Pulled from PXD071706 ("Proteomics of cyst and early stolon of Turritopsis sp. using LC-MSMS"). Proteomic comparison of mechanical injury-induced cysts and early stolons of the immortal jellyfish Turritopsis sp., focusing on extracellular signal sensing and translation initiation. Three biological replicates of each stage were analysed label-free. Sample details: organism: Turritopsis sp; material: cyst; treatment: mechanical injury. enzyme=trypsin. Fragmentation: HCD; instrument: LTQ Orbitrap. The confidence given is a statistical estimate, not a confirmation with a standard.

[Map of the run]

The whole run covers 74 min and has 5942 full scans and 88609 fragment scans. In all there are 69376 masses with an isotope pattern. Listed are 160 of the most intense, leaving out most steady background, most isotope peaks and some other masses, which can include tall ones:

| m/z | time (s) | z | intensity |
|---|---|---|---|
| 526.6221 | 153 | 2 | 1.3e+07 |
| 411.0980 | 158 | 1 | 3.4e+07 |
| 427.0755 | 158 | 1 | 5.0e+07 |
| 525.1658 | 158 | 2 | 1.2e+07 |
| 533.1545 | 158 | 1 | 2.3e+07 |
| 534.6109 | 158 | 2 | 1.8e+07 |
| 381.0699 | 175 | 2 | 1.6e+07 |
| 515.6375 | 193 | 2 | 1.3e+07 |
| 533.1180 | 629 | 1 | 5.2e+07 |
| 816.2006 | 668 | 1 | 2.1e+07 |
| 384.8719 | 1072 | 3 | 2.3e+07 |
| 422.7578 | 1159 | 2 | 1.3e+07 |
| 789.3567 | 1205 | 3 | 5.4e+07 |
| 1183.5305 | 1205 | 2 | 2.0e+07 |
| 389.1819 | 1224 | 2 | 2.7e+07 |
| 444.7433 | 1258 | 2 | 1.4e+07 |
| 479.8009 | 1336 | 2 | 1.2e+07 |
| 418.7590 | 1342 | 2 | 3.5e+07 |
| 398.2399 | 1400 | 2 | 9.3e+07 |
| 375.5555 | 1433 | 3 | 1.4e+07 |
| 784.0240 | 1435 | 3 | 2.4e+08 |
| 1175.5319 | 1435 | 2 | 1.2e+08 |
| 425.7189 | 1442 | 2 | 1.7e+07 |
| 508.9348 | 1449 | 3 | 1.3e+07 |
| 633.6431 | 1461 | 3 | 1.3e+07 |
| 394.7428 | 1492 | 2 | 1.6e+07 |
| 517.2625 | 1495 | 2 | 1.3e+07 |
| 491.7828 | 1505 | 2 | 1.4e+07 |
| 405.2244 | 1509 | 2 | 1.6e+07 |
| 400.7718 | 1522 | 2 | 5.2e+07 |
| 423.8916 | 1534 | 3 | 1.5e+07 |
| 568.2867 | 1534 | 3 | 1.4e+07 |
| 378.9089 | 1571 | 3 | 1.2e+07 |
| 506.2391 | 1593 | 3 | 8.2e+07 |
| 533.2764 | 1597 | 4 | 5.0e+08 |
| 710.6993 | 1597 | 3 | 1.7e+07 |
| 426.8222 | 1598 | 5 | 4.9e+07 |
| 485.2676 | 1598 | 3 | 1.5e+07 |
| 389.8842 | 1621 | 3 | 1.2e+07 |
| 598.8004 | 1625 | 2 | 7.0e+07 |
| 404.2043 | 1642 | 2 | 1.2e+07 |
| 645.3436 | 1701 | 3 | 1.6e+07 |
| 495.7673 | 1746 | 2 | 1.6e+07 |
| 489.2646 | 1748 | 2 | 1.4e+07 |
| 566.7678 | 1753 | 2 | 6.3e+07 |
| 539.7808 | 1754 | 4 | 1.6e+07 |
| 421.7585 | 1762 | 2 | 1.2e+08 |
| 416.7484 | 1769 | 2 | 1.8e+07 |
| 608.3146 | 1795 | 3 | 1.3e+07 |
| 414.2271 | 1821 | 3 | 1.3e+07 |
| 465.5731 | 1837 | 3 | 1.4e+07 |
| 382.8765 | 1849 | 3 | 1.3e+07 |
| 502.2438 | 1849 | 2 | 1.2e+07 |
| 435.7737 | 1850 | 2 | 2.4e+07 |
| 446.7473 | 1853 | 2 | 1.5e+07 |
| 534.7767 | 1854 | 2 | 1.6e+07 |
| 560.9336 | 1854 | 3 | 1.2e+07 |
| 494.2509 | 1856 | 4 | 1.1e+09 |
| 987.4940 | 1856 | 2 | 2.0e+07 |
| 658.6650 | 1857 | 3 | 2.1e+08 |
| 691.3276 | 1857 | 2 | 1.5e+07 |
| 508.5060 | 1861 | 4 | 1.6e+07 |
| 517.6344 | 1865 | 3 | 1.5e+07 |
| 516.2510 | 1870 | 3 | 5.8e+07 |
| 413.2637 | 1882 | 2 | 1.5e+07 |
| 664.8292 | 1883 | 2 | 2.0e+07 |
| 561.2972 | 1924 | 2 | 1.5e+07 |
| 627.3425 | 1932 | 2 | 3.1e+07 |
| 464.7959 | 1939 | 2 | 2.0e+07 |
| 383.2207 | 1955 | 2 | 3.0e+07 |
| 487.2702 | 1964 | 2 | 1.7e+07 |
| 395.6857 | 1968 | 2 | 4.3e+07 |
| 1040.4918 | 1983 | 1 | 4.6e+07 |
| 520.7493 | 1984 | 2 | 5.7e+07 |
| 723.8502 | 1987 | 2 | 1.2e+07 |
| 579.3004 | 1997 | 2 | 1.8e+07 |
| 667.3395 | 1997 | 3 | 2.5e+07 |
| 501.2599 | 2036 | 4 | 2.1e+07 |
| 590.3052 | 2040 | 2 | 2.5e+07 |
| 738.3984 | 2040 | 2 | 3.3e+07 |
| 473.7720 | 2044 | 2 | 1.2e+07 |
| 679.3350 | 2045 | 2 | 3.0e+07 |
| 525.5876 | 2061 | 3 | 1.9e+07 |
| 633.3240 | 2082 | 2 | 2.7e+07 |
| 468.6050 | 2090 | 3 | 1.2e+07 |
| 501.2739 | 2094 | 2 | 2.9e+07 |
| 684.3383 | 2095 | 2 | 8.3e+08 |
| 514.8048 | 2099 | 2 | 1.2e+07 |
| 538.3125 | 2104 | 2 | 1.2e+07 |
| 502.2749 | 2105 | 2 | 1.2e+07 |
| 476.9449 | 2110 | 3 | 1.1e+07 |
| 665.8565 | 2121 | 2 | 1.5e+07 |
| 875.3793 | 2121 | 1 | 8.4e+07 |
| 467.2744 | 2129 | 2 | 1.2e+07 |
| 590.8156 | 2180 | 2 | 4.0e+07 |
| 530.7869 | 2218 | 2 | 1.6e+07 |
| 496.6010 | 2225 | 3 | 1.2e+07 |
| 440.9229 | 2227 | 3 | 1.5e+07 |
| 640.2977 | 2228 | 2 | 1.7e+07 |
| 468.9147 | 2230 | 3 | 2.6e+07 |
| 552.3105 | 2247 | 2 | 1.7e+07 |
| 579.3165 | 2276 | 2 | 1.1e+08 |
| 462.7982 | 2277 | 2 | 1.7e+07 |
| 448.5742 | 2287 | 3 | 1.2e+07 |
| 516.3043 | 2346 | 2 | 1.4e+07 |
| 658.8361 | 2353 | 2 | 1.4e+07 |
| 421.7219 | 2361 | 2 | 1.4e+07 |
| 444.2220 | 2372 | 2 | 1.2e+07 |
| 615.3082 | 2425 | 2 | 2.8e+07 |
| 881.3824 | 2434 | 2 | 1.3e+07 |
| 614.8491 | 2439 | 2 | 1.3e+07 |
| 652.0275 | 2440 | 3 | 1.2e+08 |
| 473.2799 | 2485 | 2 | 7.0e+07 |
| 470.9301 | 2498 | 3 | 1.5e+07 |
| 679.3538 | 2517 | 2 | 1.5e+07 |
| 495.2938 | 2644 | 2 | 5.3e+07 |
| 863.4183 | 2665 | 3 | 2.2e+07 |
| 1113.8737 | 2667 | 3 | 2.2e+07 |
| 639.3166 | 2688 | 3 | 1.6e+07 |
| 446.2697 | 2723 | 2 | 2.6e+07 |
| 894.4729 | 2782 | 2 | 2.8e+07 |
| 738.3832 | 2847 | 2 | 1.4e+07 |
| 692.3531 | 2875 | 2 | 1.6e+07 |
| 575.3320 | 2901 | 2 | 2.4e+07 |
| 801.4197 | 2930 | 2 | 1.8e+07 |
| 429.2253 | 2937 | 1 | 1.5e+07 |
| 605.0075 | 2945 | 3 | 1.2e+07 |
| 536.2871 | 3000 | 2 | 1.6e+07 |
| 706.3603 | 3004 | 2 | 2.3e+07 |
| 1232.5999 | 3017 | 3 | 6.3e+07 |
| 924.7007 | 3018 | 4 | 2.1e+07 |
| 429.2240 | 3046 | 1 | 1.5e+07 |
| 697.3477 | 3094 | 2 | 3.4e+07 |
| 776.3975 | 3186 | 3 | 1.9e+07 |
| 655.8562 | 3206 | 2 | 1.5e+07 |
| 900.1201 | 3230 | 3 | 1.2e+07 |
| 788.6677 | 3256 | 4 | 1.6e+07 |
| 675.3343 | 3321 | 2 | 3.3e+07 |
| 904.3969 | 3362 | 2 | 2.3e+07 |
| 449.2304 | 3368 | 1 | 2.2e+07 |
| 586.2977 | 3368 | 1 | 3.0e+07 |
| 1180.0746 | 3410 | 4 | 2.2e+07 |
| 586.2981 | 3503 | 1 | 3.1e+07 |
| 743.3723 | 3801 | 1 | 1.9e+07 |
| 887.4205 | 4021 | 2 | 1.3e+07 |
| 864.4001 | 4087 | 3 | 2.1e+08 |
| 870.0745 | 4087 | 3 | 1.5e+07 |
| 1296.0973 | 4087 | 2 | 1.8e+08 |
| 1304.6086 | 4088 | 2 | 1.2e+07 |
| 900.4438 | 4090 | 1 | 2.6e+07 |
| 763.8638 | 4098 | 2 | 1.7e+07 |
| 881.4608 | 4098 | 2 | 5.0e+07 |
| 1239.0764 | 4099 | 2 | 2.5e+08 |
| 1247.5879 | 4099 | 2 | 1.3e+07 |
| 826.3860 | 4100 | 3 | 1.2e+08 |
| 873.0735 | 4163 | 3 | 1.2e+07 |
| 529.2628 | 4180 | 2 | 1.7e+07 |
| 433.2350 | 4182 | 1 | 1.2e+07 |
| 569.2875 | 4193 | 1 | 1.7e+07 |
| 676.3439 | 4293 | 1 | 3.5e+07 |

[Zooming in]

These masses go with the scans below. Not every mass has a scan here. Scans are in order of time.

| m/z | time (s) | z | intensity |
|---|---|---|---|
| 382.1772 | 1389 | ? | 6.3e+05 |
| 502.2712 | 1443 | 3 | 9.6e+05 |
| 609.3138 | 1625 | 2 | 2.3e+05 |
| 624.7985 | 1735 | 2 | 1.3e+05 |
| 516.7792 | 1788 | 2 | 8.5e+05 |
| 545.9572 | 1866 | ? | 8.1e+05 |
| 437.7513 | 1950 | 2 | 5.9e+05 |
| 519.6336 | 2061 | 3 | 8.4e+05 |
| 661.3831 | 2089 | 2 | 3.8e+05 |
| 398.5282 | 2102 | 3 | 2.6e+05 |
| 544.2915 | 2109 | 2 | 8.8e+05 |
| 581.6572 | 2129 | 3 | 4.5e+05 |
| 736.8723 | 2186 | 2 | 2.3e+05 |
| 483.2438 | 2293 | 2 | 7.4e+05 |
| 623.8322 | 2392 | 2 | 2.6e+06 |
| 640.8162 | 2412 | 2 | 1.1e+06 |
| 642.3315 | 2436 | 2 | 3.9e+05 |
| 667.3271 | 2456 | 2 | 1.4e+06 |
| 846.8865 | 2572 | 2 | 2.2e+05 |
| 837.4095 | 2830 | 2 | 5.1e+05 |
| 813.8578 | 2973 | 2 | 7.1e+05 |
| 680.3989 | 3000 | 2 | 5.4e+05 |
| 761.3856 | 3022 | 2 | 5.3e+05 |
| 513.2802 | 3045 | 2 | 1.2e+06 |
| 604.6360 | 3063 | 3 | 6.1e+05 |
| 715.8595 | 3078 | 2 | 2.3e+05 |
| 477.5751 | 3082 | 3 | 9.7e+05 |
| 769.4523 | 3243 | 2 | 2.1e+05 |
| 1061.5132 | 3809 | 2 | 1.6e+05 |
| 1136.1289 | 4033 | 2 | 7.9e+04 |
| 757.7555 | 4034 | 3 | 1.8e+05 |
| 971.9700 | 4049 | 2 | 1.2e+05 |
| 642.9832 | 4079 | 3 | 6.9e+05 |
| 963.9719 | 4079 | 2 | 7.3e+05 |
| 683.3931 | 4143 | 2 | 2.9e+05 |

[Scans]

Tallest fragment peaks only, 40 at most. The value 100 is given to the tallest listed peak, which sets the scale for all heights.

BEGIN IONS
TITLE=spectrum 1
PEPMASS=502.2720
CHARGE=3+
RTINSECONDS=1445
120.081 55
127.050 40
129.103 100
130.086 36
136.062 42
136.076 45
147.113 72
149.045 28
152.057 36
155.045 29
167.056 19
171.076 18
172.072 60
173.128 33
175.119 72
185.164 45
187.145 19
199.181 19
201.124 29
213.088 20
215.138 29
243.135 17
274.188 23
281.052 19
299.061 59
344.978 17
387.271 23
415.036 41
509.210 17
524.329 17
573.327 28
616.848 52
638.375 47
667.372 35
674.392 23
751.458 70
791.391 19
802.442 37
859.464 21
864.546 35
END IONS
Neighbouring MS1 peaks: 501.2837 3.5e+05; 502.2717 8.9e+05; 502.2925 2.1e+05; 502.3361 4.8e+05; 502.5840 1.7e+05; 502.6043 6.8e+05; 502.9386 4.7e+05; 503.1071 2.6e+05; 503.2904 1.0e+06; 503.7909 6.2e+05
Proposed sequence: GNTSGSHIINHLVR
Chance of being right: 99%
Other contenders: none
Ion assignments: 175.12: y1 | 751.46: y6 | 172.07: b2 | 616.85: y11^2 | 638.38: y5 | 667.37: y12^2 | 864.55: y7 | 155.05: b2-NH3 | 573.33: y10^2 | 274.19: y2 | 387.27: y3 | 524.33: y4

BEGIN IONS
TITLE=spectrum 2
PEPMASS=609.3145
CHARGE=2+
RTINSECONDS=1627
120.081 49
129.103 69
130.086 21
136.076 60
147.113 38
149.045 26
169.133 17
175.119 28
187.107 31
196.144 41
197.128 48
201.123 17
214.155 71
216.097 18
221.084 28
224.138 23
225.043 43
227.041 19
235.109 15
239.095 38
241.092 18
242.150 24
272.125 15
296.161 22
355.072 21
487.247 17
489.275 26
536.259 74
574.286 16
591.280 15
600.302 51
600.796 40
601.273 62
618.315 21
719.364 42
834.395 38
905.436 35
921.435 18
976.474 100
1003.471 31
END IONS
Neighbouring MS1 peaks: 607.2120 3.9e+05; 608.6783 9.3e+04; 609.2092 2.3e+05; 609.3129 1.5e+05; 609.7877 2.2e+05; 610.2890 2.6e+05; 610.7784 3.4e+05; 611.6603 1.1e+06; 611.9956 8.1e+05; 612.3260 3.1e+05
Proposed sequence: QIAADTEGLSGR
Chance of being right: 99%
Other contenders: none
Ion assignments: 976.47: y10 | 214.16: a2 | 600.30: b6 | 719.36: y7 | 600.80: precursor-NH3^2 | 834.40: y8 | 905.44: y9 | 175.12: y1 | 489.28: y5 | 242.15: b2 | 224.14: b2-H2O | 296.16: b3-NH3 | 618.32: y6

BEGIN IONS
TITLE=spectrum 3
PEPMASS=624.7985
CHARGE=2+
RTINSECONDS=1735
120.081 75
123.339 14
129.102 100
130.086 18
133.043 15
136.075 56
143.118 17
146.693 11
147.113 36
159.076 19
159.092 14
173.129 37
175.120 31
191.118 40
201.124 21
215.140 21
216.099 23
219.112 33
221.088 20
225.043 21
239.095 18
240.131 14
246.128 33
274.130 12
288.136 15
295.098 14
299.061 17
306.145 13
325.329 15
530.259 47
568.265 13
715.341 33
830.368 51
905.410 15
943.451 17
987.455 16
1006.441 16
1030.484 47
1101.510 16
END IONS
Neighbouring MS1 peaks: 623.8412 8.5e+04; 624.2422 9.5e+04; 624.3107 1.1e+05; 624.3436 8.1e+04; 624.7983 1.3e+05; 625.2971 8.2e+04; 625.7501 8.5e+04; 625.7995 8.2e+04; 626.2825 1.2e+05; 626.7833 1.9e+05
Proposed sequence: FASIDNAPEER
Chance of being right: 99%
Other contenders: none
Ion assignments: 120.08: F immonium | 830.37: y7 | 1030.48: y9 | 530.26: y4 | 191.12: a2 | 173.13: SI-CO internal | 219.11: b2 | 715.34: y6 | 175.12: y1 | 201.12: SI internal | 159.08: AS internal | 943.45: y8 | 288.14: b3-H2O | 306.15: b3

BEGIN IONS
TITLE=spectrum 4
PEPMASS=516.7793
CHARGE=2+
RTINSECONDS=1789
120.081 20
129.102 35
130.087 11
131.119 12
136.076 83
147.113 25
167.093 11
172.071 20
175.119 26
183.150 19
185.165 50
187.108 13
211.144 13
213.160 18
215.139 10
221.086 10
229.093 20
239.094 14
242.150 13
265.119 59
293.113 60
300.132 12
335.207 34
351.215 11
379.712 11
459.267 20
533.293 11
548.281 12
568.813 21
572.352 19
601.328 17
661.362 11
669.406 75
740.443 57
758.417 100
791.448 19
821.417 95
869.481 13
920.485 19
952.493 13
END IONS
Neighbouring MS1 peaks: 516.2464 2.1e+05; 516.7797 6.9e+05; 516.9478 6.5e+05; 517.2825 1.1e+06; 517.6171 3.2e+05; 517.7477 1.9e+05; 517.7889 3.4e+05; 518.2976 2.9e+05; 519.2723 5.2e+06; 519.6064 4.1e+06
Proposed sequence: YEAPIVNAR
Chance of being right: 50%
Other contenders: YEAPLVNAR (50%)
Ion assignments (best match): 136.08: Y immonium | 669.41: y6 | 293.11: b2 | 265.12: a2 | 740.44: y7 | 185.17: IV-CO internal | 335.21: y6^2 | 175.12: y1 | 459.27: y4 | 183.15: PI-CO internal | 572.35: y5 | 213.16: IV internal | 869.48: y8 | 211.14: PI internal

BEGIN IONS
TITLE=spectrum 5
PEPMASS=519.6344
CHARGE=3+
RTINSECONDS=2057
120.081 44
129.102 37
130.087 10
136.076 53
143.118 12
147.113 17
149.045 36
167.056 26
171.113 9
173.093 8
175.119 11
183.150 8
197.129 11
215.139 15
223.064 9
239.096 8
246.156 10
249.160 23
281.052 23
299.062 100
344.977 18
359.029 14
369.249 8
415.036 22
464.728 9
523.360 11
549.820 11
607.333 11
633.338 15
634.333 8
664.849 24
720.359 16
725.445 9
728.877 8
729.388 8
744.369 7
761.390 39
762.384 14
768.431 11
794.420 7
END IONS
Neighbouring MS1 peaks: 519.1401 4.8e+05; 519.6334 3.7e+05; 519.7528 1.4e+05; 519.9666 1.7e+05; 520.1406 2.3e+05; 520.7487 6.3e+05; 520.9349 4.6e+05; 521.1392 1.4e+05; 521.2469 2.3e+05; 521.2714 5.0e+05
Proposed sequence: KLAPITTAQGLQMGK
Chance of being right: 90%
Other contenders: none
Ion assignments: 761.39: y7 | 129.10: y1-H2O | 147.11: y1 | 633.34: y6 | 197.13: b4-NH3^2 | 523.36: b5 | 130.09: y1-NH3 | 744.37: y7-NH3

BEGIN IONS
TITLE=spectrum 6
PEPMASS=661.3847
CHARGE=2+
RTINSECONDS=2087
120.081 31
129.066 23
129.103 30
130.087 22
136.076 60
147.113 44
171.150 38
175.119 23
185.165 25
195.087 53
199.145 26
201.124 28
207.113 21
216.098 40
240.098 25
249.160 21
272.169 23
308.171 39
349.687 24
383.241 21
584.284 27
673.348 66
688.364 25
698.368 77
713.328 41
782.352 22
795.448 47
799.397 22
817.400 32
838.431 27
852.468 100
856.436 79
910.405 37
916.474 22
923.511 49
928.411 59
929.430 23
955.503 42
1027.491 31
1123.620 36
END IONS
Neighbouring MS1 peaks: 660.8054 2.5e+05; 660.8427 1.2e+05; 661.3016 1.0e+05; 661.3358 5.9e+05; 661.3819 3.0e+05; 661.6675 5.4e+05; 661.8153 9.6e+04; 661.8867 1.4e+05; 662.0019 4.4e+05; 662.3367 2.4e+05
Proposed sequence: VVSLAGPVVNNPR
Chance of being right: 99%
Other contenders: none
Ion assignments: 852.47: y8 | 923.51: y9 | 795.45: y7 | 171.15: a2 | 1123.62: y11 | 199.15: b2 | 272.17: y2 | 175.12: y1

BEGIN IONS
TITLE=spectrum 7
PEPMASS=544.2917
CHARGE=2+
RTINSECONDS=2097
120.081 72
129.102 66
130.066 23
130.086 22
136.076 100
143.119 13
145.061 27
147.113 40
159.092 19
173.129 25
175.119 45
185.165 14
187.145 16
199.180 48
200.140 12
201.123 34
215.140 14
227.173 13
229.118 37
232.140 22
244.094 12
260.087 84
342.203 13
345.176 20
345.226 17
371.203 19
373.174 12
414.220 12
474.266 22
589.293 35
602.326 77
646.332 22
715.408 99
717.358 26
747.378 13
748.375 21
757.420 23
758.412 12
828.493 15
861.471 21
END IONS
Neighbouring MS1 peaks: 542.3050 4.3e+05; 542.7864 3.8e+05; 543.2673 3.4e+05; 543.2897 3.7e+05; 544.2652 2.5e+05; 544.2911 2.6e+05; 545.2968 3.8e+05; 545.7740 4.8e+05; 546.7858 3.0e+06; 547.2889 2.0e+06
Proposed sequence: SGDILQEAVR
Chance of being right: 99%
Other contenders: none
Ion assignments: 715.41: y6 | 260.09: b3 | 602.33: y5 | 175.12: y1 | 145.06: b2 | 474.27: y4 | 345.18: a4 | 345.23: y3 | 828.49: y7 | 342.20: DIL internal | 373.17: b4

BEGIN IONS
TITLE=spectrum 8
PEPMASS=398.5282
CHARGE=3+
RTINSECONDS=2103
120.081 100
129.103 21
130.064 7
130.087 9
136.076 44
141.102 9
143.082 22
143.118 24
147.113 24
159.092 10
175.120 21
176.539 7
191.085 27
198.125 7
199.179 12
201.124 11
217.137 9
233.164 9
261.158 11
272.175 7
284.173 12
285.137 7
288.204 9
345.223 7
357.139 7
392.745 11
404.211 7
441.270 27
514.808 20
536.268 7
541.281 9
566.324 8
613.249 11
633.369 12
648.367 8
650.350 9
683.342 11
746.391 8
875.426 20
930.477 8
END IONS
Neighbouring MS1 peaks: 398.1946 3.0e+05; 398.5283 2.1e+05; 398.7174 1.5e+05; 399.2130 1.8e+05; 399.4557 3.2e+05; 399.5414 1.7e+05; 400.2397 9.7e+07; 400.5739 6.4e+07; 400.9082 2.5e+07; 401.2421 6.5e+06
Proposed sequence: unassigned

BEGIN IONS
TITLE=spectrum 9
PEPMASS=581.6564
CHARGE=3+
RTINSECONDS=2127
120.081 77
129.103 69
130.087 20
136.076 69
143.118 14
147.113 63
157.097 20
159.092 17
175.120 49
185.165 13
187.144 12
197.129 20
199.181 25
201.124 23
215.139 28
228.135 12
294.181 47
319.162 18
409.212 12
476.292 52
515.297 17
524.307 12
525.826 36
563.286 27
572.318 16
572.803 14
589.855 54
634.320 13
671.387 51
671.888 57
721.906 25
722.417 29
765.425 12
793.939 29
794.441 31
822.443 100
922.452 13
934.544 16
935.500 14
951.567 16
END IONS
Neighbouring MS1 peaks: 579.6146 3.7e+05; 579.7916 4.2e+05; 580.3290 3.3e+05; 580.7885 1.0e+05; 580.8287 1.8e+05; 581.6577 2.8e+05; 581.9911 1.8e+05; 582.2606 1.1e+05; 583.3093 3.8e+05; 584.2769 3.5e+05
Proposed sequence: VGGSTYQVPVEVRPVR
Chance of being right: 99%
Other contenders: none
Ion assignments: 822.44: y15^2 | 136.08: Y immonium | 129.10: a2 | 671.89: y11^2 isotope | 589.86: y10^2 | 476.29: y8^2 | 671.39: y11^2 | 175.12: y1 | 525.83: y9^2 | 794.44: y14^2 isotope | 793.94: y14^2 | 721.91: y12^2 | 197.13: VP internal | 157.10: b2 | 951.57: y8 | 934.54: y8-NH3 | 765.43: y13^2 | 228.14: QV internal

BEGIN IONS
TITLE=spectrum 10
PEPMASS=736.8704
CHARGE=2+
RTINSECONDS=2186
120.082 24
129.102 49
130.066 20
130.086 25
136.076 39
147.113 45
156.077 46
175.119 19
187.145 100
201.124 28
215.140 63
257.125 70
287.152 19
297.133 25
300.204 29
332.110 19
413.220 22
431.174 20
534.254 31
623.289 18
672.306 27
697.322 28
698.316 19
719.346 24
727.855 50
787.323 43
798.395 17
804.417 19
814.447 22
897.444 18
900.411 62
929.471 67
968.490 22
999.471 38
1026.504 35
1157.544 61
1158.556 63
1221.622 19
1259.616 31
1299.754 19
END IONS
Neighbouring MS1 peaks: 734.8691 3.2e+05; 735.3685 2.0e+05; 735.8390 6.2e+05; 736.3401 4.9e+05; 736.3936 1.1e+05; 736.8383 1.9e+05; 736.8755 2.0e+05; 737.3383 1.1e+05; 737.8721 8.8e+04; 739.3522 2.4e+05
Proposed sequence: TLTGTVIDSGDGVTH
Chance of being right: 99%
Other contenders: none
Ion assignments: 187.15: a2 | 257.13: y2 | 215.14: b2 | 1158.56: y12 isotope | 900.41: y9 | 1157.54: y12 | 727.86: precursor-H2O^2 | 156.08: y1 | 787.32: y8 | 999.47: y10 | 201.12: TV internal | 672.31: y7 | 413.22: y4

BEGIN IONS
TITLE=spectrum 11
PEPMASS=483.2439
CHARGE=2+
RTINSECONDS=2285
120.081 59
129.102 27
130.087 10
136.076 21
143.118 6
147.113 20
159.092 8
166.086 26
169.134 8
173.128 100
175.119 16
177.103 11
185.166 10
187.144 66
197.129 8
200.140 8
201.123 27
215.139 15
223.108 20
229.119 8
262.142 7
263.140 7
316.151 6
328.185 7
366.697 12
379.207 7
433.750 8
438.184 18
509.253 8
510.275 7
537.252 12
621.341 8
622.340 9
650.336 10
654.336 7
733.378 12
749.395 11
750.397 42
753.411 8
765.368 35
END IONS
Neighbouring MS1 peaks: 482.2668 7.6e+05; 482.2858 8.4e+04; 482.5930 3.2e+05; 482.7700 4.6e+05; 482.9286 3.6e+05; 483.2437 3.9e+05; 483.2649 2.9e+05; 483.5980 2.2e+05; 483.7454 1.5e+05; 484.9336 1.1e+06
Proposed sequence: SLDLVC(cam)MK
Chance of being right: 90%
Other contenders: none
Ion assignments: 173.13: a2 | 765.37: y6 | 129.10: y1-H2O | 201.12: b2 | 147.11: y1 | 438.18: y3 | 537.25: y4 | 650.34: y5 | 130.09: y1-NH3 | 328.19: DLV internal | 316.15: b3

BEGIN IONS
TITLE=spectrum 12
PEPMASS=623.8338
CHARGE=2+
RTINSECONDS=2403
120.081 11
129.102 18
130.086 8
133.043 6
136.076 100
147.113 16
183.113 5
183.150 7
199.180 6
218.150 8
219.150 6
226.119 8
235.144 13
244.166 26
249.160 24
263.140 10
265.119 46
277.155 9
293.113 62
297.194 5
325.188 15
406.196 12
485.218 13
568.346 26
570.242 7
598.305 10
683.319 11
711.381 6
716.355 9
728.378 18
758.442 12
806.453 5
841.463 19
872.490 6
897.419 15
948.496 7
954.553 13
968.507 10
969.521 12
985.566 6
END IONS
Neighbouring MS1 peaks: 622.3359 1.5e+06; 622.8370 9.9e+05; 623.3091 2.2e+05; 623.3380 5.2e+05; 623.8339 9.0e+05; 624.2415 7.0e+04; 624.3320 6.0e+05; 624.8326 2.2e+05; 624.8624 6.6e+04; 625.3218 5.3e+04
Proposed sequence: YEIHGKVAAMK
Chance of being right: 70%
Other contenders: anything else (30%)
Ion assignments: 136.08: Y immonium | 293.11: b2 | 265.12: a2 | 841.46: y8 | 129.10: y1-H2O | 728.38: b6 | 147.11: y1 | 954.55: y9 | 406.20: b3 | 969.52: b9 | 130.09: y1-NH3

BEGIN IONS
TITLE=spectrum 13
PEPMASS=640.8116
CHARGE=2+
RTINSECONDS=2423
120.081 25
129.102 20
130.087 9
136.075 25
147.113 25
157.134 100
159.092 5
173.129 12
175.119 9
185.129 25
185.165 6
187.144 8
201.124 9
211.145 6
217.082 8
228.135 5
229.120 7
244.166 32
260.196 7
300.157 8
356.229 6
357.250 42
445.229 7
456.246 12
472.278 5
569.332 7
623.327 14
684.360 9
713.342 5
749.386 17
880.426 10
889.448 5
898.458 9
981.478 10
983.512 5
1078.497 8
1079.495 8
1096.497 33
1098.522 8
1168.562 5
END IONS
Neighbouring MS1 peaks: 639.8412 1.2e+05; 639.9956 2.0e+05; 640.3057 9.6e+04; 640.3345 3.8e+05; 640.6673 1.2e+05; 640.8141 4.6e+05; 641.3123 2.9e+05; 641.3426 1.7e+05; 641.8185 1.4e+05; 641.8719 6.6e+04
Proposed sequence: AIDTMNYDPIK
Chance of being right: 99%
Other contenders: none
Ion assignments: 157.13: a2 | 357.25: y3 | 1096.50: y9 | 136.08: Y immonium | 147.11: y1 | 185.13: b2 | 129.10: y1-H2O | 749.39: y6 | 981.48: y8 | 880.43: y7 | 201.12: ID-CO internal | 130.09: y1-NH3 | 217.08: DT internal | 1079.50: y9-H2O isotope | 1078.50: y9-H2O | 300.16: b3 | 229.12: ID internal | 260.20: y2 | 211.15: PI internal | 472.28: y4

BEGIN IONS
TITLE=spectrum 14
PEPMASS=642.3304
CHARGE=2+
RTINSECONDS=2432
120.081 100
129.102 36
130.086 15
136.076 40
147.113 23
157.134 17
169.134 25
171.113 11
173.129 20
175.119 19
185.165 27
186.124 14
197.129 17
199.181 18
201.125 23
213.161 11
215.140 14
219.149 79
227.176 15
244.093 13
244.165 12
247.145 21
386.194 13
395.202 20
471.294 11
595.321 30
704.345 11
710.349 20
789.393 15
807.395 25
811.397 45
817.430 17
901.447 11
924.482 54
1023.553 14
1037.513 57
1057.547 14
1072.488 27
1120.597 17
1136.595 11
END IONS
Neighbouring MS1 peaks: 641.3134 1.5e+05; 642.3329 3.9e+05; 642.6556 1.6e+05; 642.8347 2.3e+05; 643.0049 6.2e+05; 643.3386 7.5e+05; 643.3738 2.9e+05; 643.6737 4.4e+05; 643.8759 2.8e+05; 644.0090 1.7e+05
Proposed sequence: FVGYLEEEAVK
Chance of being right: 99%
Other contenders: none
Ion assignments: 120.08: F immonium | 219.15: a2 | 1037.51: y9 | 136.08: Y immonium | 129.10: y1-H2O | 147.11: y1 | 247.15: b2 | 817.43: y7 | 130.09: y1-NH3 | 1136.60: y10 | 704.35: y6

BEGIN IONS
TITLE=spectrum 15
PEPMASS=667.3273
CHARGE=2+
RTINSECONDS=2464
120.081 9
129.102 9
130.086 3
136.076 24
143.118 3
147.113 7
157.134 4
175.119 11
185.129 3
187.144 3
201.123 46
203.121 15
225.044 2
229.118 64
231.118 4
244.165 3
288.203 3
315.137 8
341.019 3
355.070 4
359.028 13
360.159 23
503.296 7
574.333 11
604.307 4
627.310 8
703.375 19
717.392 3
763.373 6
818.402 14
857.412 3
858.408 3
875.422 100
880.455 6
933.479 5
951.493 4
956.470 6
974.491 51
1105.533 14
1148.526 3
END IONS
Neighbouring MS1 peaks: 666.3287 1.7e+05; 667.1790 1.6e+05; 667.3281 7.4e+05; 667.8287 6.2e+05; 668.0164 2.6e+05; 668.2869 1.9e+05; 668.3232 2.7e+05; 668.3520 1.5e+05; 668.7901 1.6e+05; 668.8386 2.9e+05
Proposed sequence: DLMVGDEASQLR
Chance of being right: 99%
Other contenders: none
Ion assignments: 875.42: y8 | 229.12: b2 | 974.49: y9 | 201.12: a2 | 360.16: b3 | 703.38: y6 | 203.12: MV-CO internal | 1105.53: y10 | 818.40: y7 | 574.33: y5 | 175.12: y1 | 503.30: y4 | 231.12: MV internal | 288.20: y2 | 857.41: y8-H2O

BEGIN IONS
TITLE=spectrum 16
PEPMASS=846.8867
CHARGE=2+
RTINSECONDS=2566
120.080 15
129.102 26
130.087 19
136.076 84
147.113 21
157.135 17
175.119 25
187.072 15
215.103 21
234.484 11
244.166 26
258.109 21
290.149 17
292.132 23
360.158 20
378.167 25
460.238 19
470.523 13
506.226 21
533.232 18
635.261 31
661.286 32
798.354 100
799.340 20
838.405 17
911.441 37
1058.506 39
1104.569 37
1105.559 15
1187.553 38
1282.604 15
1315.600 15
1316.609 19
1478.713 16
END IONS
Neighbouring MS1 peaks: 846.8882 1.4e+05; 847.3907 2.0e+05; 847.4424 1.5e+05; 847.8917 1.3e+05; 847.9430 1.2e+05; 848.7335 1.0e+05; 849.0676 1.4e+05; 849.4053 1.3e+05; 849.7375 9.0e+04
Proposed sequence: (ac)-ATYQEFIHQNEDR
Chance of being right: 99%
Other contenders: none
Ion assignments: 798.35: y6 | 136.08: Y immonium | 1058.51: y8 | 1187.55: y9 | 911.44: y7 | 661.29: y5 | 635.26: b5 | 378.17: b3 | 175.12: y1 | 292.13: YQ internal | 258.11: QE internal | 215.10: b2 | 506.23: b4 | 360.16: b3-H2O | 1316.61: y10 isotope | 533.23: y4 | 290.15: y2 | 120.08: F immonium | 1315.60: y10

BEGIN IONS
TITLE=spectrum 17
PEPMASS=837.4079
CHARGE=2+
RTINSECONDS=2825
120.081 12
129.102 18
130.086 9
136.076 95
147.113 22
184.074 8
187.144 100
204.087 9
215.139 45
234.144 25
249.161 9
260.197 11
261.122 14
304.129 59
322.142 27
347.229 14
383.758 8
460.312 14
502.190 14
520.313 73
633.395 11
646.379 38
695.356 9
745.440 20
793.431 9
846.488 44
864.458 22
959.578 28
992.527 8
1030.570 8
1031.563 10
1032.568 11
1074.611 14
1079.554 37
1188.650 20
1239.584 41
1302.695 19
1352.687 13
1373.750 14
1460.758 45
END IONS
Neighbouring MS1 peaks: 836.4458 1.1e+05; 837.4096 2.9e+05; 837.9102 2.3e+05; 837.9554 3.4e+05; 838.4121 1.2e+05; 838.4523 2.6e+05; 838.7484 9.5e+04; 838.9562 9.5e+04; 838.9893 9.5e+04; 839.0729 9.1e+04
Proposed sequence: GTYLC(cam)SQAC(cam)LPYLK
Chance of being right: 99%
Other contenders: none
Ion assignments: 136.08: Y immonium | 520.31: y4 | 304.13: b3-H2O | 1239.58: y10 | 1079.55: y9 | 322.14: b3 | 864.46: y7 | 147.11: y1 | 129.10: y1-H2O | 261.12: PY internal | 1352.69: y11 | 260.20: y2 | 633.40: y5 | 793.43: y6 | 130.09: y1-NH3 | 992.53: y8

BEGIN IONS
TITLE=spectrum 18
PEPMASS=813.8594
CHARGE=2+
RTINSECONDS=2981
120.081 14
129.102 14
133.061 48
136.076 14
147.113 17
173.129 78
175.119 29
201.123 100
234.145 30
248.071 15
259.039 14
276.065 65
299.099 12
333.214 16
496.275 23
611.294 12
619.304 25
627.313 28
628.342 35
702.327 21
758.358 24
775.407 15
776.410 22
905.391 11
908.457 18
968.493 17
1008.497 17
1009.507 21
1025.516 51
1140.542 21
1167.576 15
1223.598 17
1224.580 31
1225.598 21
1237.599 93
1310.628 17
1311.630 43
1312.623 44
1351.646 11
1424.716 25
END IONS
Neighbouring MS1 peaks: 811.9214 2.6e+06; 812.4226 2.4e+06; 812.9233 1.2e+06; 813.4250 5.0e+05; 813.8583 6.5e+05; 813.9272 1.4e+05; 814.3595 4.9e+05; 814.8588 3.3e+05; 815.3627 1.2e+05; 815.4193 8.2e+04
Proposed sequence: NC(cam)DPN(deam)GPLMMYVSK
Chance of being right: 70%
Other contenders: N(deam)C(cam)DPNGPLMMYVSK (20%)
Ion assignments (best match): 1237.60: y11 | 1025.52: y9 | 234.15: y2 | 627.31: y5 | 619.30: y11^2 | 758.36: y6 | 496.28: y4 | 1140.54: y10 | 1009.51: y9-NH3 isotope | 147.11: y1 | 968.49: y8 | 1008.50: y9-NH3 | 333.21: y3 | 136.08: Y immonium | 129.10: y1-H2O

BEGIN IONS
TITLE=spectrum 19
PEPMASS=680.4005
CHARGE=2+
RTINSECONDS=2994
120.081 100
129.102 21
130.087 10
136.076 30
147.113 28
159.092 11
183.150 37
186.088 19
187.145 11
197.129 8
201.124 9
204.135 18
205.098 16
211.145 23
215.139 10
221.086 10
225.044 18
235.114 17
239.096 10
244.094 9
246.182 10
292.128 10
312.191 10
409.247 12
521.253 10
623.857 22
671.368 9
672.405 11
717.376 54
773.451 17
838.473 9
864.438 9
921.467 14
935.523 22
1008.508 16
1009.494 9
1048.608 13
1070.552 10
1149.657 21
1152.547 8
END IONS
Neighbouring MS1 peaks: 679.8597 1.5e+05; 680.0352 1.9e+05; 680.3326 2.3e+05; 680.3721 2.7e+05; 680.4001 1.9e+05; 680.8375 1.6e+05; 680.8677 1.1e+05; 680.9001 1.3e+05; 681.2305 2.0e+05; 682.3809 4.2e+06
Proposed sequence: LPTINGELIYVK
Chance of being right: 99%
Other contenders: none
Ion assignments: 183.15: a2 | 136.08: Y immonium | 147.11: y1 | 211.15: b2 | 935.52: y8 | 623.86: y11^2 | 129.10: y1-H2O | 1149.66: y10 | 1048.61: y9 | 409.25: y3 | 130.09: y1-NH3 | 246.18: y2 | 312.19: b3 | 838.47: b8

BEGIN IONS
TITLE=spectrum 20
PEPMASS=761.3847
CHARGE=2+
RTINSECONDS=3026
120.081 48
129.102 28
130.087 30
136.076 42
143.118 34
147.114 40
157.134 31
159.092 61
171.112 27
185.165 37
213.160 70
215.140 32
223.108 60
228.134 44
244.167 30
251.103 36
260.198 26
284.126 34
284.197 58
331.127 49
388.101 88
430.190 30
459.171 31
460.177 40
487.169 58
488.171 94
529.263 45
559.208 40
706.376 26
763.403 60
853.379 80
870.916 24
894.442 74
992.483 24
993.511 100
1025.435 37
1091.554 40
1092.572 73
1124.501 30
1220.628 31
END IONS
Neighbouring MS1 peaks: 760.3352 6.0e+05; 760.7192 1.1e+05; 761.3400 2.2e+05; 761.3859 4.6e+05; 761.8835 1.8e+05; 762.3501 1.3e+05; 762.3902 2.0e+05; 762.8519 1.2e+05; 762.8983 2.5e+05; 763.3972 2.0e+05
Proposed sequence: DSVGAVVMGPYADLK
Chance of being right: 99%
Other contenders: none
Ion assignments: 993.51: y9 | 894.44: y8 | 1092.57: y10 | 763.40: y7 | 529.26: b6 | 228.13: VGA internal | 136.08: Y immonium | 147.11: y1 | 284.13: b3-H2O | 1220.63: y12 | 430.19: b5 | 130.09: y1-NH3 | 129.10: y1-H2O | 706.38: y6 | 260.20: y2

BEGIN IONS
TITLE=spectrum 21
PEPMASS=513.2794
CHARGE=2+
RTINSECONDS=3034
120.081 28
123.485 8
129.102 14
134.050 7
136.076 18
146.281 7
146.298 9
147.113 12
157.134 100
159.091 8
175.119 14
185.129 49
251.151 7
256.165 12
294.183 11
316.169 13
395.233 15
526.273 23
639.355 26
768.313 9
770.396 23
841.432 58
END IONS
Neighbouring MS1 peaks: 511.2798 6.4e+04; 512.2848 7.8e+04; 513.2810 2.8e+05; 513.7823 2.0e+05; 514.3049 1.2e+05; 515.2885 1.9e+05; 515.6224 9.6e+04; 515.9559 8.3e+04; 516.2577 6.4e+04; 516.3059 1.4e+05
Proposed sequence: ALAMLMTFK
Chance of being right: 99%
Other contenders: none
Ion assignments: 157.13: a2 | 841.43: y7 | 185.13: b2 | 120.08: F immonium | 639.36: y5 | 770.40: y6 | 526.27: y4 | 395.23: y3 | 129.10: y1-H2O | 316.17: LAM internal | 147.11: y1 | 256.17: b3 | 294.18: y2

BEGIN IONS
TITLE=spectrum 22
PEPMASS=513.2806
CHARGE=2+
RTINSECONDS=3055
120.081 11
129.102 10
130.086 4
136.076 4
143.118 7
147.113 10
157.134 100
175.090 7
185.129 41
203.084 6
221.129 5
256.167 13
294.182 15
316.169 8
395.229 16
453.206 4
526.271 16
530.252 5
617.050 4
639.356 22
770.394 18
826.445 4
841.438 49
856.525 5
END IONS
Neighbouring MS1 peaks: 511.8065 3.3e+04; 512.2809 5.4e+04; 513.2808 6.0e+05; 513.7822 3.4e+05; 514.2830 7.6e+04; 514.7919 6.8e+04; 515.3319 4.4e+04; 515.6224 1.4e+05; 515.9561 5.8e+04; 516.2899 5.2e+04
The same precursor as scan 21 and at about the same time. Recurring here: that scan's b3, y1, y2, y3, y4, y5, y6 and y7.
Proposed sequence: ALAMLMTFK
Chance of being right: 99%
Other contenders: none
Ion assignments: 157.13: a2 | 841.44: y7 | 185.13: b2 | 639.36: y5 | 770.39: y6 | 526.27: y4 | 395.23: y3 | 294.18: y2 | 256.17: b3 | 120.08: F immonium | 129.10: y1-H2O | 147.11: y1 | 316.17: LAM internal | 175.09: AM-CO internal | 203.08: AM internal | 130.09: y1-NH3

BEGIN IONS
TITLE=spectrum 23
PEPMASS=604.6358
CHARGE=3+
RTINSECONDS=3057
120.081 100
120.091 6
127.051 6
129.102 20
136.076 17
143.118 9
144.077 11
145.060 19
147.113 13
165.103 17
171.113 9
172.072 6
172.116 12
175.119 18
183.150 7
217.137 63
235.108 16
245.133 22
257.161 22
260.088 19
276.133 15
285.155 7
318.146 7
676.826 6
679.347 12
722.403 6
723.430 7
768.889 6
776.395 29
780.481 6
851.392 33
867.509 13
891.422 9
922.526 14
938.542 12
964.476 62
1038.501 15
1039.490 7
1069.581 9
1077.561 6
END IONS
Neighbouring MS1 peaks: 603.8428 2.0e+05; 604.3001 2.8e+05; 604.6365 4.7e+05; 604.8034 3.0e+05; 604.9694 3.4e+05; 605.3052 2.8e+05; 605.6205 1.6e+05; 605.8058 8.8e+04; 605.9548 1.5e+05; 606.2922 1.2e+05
Proposed sequence: FQLAADKFDPDFIER
Chance of being right: 99%
Other contenders: none
Ion assignments: 120.08: F immonium | 776.40: y6 | 175.12: y1 | 276.13: b2 | 1038.50: y8 | 679.35: y5 | 891.42: y7 | 768.89: y13^2 | 676.83: y11^2

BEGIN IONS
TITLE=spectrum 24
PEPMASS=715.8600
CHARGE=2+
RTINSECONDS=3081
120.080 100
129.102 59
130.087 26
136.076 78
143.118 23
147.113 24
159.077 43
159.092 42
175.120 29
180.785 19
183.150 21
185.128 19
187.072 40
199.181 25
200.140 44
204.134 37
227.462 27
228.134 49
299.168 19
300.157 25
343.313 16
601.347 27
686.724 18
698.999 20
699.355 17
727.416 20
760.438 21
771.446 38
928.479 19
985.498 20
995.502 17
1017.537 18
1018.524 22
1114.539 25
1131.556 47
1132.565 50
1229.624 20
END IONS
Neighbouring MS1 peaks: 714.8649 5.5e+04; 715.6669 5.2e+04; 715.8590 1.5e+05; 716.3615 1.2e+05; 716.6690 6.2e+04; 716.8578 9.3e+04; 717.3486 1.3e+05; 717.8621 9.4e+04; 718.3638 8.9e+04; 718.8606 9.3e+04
Proposed sequence: DAINDMGLHFLGK
Chance of being right: 99%
Other contenders: none
Ion assignments: 120.08: F immonium | 129.10: y1-H2O | 1132.57: y10 isotope | 1131.56: y10 | 159.08: a2 | 187.07: b2 | 771.45: y7 | 204.13: y2 | 601.35: y5 | 130.09: y1-NH3 | 1114.54: y10-NH3 | 300.16: b3 | 147.11: y1 | 1017.54: y9

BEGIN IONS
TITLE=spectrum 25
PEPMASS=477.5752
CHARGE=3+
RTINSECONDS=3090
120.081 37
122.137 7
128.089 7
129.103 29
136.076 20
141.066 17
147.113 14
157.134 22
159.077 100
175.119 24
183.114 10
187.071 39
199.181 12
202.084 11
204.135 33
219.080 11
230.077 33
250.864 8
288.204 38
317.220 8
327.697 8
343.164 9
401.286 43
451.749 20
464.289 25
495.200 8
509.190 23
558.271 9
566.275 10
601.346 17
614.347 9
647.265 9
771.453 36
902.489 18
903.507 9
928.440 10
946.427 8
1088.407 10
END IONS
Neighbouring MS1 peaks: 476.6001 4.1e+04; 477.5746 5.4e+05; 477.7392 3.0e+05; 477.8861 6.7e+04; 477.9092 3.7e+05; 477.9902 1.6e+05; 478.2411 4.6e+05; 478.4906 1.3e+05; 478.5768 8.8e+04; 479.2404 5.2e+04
The same neutral mass as scan 24, in a different charge state and at about the same time. The peaks in common include scan 24's b2, y1, y2, y5 and y7.
Proposed sequence: DAINDMGLHFLGK
Chance of being right: 99%
Other contenders: none
Ion assignments: 159.08: a2 | 187.07: b2 | 120.08: F immonium | 771.45: y7 | 230.08: ND internal | 204.14: y2 | 129.10: y1-H2O | 464.29: y4 | 451.75: y8^2 | 902.49: y8 | 601.35: y5 | 147.11: y1 | 202.08: ND-CO internal | 343.16: IND internal | 317.22: y3

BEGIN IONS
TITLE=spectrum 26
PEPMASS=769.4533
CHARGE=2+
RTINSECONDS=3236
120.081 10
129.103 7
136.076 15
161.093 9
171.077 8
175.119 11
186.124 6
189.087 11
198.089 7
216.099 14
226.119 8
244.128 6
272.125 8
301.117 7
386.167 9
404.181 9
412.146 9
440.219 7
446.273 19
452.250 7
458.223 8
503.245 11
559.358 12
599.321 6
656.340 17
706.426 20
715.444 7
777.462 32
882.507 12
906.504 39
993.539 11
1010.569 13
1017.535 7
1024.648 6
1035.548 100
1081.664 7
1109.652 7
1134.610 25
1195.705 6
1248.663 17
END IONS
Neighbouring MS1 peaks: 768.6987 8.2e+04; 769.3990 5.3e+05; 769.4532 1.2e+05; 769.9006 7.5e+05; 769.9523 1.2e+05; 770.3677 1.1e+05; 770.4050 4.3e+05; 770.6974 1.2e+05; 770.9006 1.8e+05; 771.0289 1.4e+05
Proposed sequence: VSGVNGPLVILDQVK
Chance of being right: 90%
Other contenders: none
Ion assignments: 226.12: b3-H2O | 440.22: b5-NH3 | 715.44: y6 | 129.10: y1-H2O | 1081.66: y10 | 244.13: b3 | 1195.71: y11 | 1024.65: y9

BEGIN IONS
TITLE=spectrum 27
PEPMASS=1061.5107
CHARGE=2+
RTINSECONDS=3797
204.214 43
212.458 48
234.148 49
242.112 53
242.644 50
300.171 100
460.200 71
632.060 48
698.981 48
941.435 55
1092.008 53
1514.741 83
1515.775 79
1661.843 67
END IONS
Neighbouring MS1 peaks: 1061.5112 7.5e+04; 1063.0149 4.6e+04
Proposed sequence: IWC(cam)FGPEGTGPNLMIDVSK selected as M+1
Chance of being right: 60%
Other contenders: anything else (40%)
Ion assignments: 300.17: b2 | 1514.74: y15 | 460.20: b3 | 1661.84: y16 | 234.15: y2

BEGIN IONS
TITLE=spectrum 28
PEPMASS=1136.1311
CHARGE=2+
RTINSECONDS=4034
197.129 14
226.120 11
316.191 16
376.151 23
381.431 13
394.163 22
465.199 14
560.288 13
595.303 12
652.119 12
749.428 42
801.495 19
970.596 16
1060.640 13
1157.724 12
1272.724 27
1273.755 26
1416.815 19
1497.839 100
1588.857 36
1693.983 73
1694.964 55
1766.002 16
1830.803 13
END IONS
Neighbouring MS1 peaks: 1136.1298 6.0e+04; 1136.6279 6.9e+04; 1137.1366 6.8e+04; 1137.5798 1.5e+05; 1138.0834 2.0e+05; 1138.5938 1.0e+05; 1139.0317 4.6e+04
Proposed sequence: YTEIAPVPGAPDYVLGIINLR
Chance of being right: 90%
Other contenders: none
Ion assignments: 1497.84: y14 | 1693.98: y16 | 749.43: y14^2 | 1272.72: y11 | 376.15: b3-H2O | 394.16: b3 | 197.13: PV internal | 1060.64: y9 | 226.12: PGA internal

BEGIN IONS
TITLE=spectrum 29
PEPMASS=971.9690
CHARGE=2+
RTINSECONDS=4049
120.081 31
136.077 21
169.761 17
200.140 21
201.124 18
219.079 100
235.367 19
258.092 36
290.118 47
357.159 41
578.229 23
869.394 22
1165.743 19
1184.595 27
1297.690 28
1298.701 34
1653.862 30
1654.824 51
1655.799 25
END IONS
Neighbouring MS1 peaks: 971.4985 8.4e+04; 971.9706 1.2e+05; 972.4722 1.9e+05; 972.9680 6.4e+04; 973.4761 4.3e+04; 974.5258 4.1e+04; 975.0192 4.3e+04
Proposed sequence: M(ox)AAPC(cam)VLFFDELDSIAK
Chance of being right: 80%
Other contenders: anything else (20%)
Ion assignments: 219.08: b2 | 290.12: b3 | 357.16: PC(cam)V internal | 258.09: PC(cam) internal | 1298.70: y11 isotope | 120.08: F immonium | 1297.69: y11 | 1184.60: y10 | 200.14: y2-H2O | 201.12: y2-NH3

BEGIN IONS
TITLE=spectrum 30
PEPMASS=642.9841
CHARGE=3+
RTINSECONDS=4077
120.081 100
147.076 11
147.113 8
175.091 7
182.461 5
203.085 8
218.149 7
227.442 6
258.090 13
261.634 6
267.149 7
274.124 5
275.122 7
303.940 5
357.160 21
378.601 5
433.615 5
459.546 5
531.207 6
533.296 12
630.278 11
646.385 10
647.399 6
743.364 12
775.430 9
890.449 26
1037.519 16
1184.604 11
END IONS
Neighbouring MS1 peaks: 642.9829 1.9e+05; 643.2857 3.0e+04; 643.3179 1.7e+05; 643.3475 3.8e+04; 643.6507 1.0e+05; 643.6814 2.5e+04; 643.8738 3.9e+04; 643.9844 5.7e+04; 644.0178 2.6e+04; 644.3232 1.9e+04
Proposed sequence: MAAPC(cam)VLFFDELDSIAK
Chance of being right: 99%
Other contenders: none
Ion assignments: 120.08: F immonium | 890.45: y8 | 357.16: PC(cam)V internal | 1037.52: y9 | 258.09: PC(cam) internal | 743.36: b7 | 533.30: y5 | 630.28: b6 | 1184.60: y10 | 646.39: y6 | 775.43: y7 | 203.09: b2 | 147.11: y1 | 218.15: y2 | 175.09: a2 | 267.15: y5^2 | 531.21: b5 | 274.12: b3

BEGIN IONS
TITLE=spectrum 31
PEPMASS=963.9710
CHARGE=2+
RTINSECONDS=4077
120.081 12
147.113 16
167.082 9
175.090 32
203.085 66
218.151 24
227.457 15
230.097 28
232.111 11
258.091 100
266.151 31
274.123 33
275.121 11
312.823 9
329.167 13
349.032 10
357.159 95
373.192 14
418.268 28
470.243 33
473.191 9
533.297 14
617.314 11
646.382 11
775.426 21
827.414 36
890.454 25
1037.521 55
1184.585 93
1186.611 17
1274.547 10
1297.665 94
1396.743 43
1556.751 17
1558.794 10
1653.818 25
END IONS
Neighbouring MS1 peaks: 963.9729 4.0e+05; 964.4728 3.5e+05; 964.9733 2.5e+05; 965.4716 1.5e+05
Same neutral mass as scan 30, at another charge and at about the same time. The peaks in common include scan 30's y1, y2, y5, y6, y7, y8, y9 and y10.
Proposed sequence: MAAPC(cam)VLFFDELDSIAK
Chance of being right: 99%
Other contenders: none
Ion assignments: 258.09: PC(cam) internal | 357.16: PC(cam)V internal | 1297.67: y11 | 1184.59: y10 | 203.09: b2 | 1037.52: y9 | 1396.74: y12 | 827.41: y14^2 | 274.12: b3 | 470.24: PC(cam)VL internal | 175.09: a2 | 418.27: y4 | 230.10: PC(cam)-CO internal | 1653.82: y14 | 890.45: y8 | 218.15: y2 | 775.43: y7 | 1556.75: y13 | 147.11: y1 | 373.19: C(cam)VL internal | 533.30: y5 | 120.08: F immonium | 617.31: PC(cam)VLF internal | 646.38: y6 | 473.19: DELD internal

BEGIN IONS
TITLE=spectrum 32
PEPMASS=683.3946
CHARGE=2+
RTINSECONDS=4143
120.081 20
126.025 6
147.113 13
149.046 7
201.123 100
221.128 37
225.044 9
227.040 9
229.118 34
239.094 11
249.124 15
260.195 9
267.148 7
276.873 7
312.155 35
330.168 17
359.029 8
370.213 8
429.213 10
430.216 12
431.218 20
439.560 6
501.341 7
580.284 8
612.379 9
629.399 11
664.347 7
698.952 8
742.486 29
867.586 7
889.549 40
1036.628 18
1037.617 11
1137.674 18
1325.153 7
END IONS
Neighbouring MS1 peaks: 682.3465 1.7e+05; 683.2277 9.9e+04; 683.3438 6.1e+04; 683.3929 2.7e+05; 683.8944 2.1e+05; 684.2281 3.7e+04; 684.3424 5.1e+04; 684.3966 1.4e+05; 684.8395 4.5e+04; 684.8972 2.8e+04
Proposed sequence: DITFFIQQLLK
Chance of being right: 99%
Other contenders: none
Ion assignments: 201.12: a2 | 889.55: y7 | 221.13: TF-CO internal | 312.16: b3-H2O | 229.12: b2 | 742.49: y6 | 120.08: F immonium | 1036.63: y8 | 1137.67: y9 | 330.17: b3 | 249.12: TF internal | 147.11: y1 | 629.40: y5 | 260.20: y2 | 612.38: y5-NH3 | 370.21: IQQ internal | 501.34: y4

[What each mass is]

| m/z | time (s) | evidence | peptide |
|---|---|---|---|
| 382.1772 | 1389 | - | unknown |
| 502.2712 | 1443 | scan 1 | GNTSGSHIINHLVR |
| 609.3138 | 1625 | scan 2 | QIAADTEGLSGR |
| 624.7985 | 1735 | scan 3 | FASIDNAPEER |
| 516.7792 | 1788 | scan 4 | YEAPIVNAR (I or L uncertain) |
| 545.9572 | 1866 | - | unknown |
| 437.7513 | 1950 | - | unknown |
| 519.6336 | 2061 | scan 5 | KLAPITTAQGLQMGK |
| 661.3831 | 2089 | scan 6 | VVSLAGPVVNNPR |
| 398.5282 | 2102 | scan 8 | unknown |
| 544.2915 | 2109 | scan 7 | SGDILQEAVR |
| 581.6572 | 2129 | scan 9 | VGGSTYQVPVEVRPVR |
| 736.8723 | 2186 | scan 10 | TLTGTVIDSGDGVTH |
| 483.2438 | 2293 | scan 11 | SLDLVC(cam)MK |
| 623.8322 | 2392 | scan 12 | YEIHGKVAAMK (uncertain) |
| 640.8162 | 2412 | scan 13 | AIDTMNYDPIK |
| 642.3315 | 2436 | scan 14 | FVGYLEEEAVK |
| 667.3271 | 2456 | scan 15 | DLMVGDEASQLR |
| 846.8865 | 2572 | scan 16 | (ac)-ATYQEFIHQNEDR |
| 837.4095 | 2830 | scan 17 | GTYLC(cam)SQAC(cam)LPYLK |
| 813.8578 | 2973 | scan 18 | NC(cam)DPN(deam)GPLMMYVSK (uncertain) |
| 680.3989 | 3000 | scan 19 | LPTINGELIYVK |
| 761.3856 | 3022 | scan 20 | DSVGAVVMGPYADLK |
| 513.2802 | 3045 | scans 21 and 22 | ALAMLMTFK |
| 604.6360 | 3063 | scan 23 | FQLAADKFDPDFIER |
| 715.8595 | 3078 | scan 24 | DAINDMGLHFLGK |
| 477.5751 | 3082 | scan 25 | DAINDMGLHFLGK |
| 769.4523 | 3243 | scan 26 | VSGVNGPLVILDQVK |
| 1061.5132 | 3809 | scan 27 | IWC(cam)FGPEGTGPNLMIDVSK selected as M+1 (uncertain) |
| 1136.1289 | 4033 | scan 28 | YTEIAPVPGAPDYVLGIINLR |
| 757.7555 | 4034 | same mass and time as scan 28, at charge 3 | YTEIAPVPGAPDYVLGIINLR |
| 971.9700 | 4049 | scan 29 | M(ox)AAPC(cam)VLFFDELDSIAK (uncertain) |
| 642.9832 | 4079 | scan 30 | MAAPC(cam)VLFFDELDSIAK |
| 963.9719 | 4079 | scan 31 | MAAPC(cam)VLFFDELDSIAK |
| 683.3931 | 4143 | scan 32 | DITFFIQQLLK |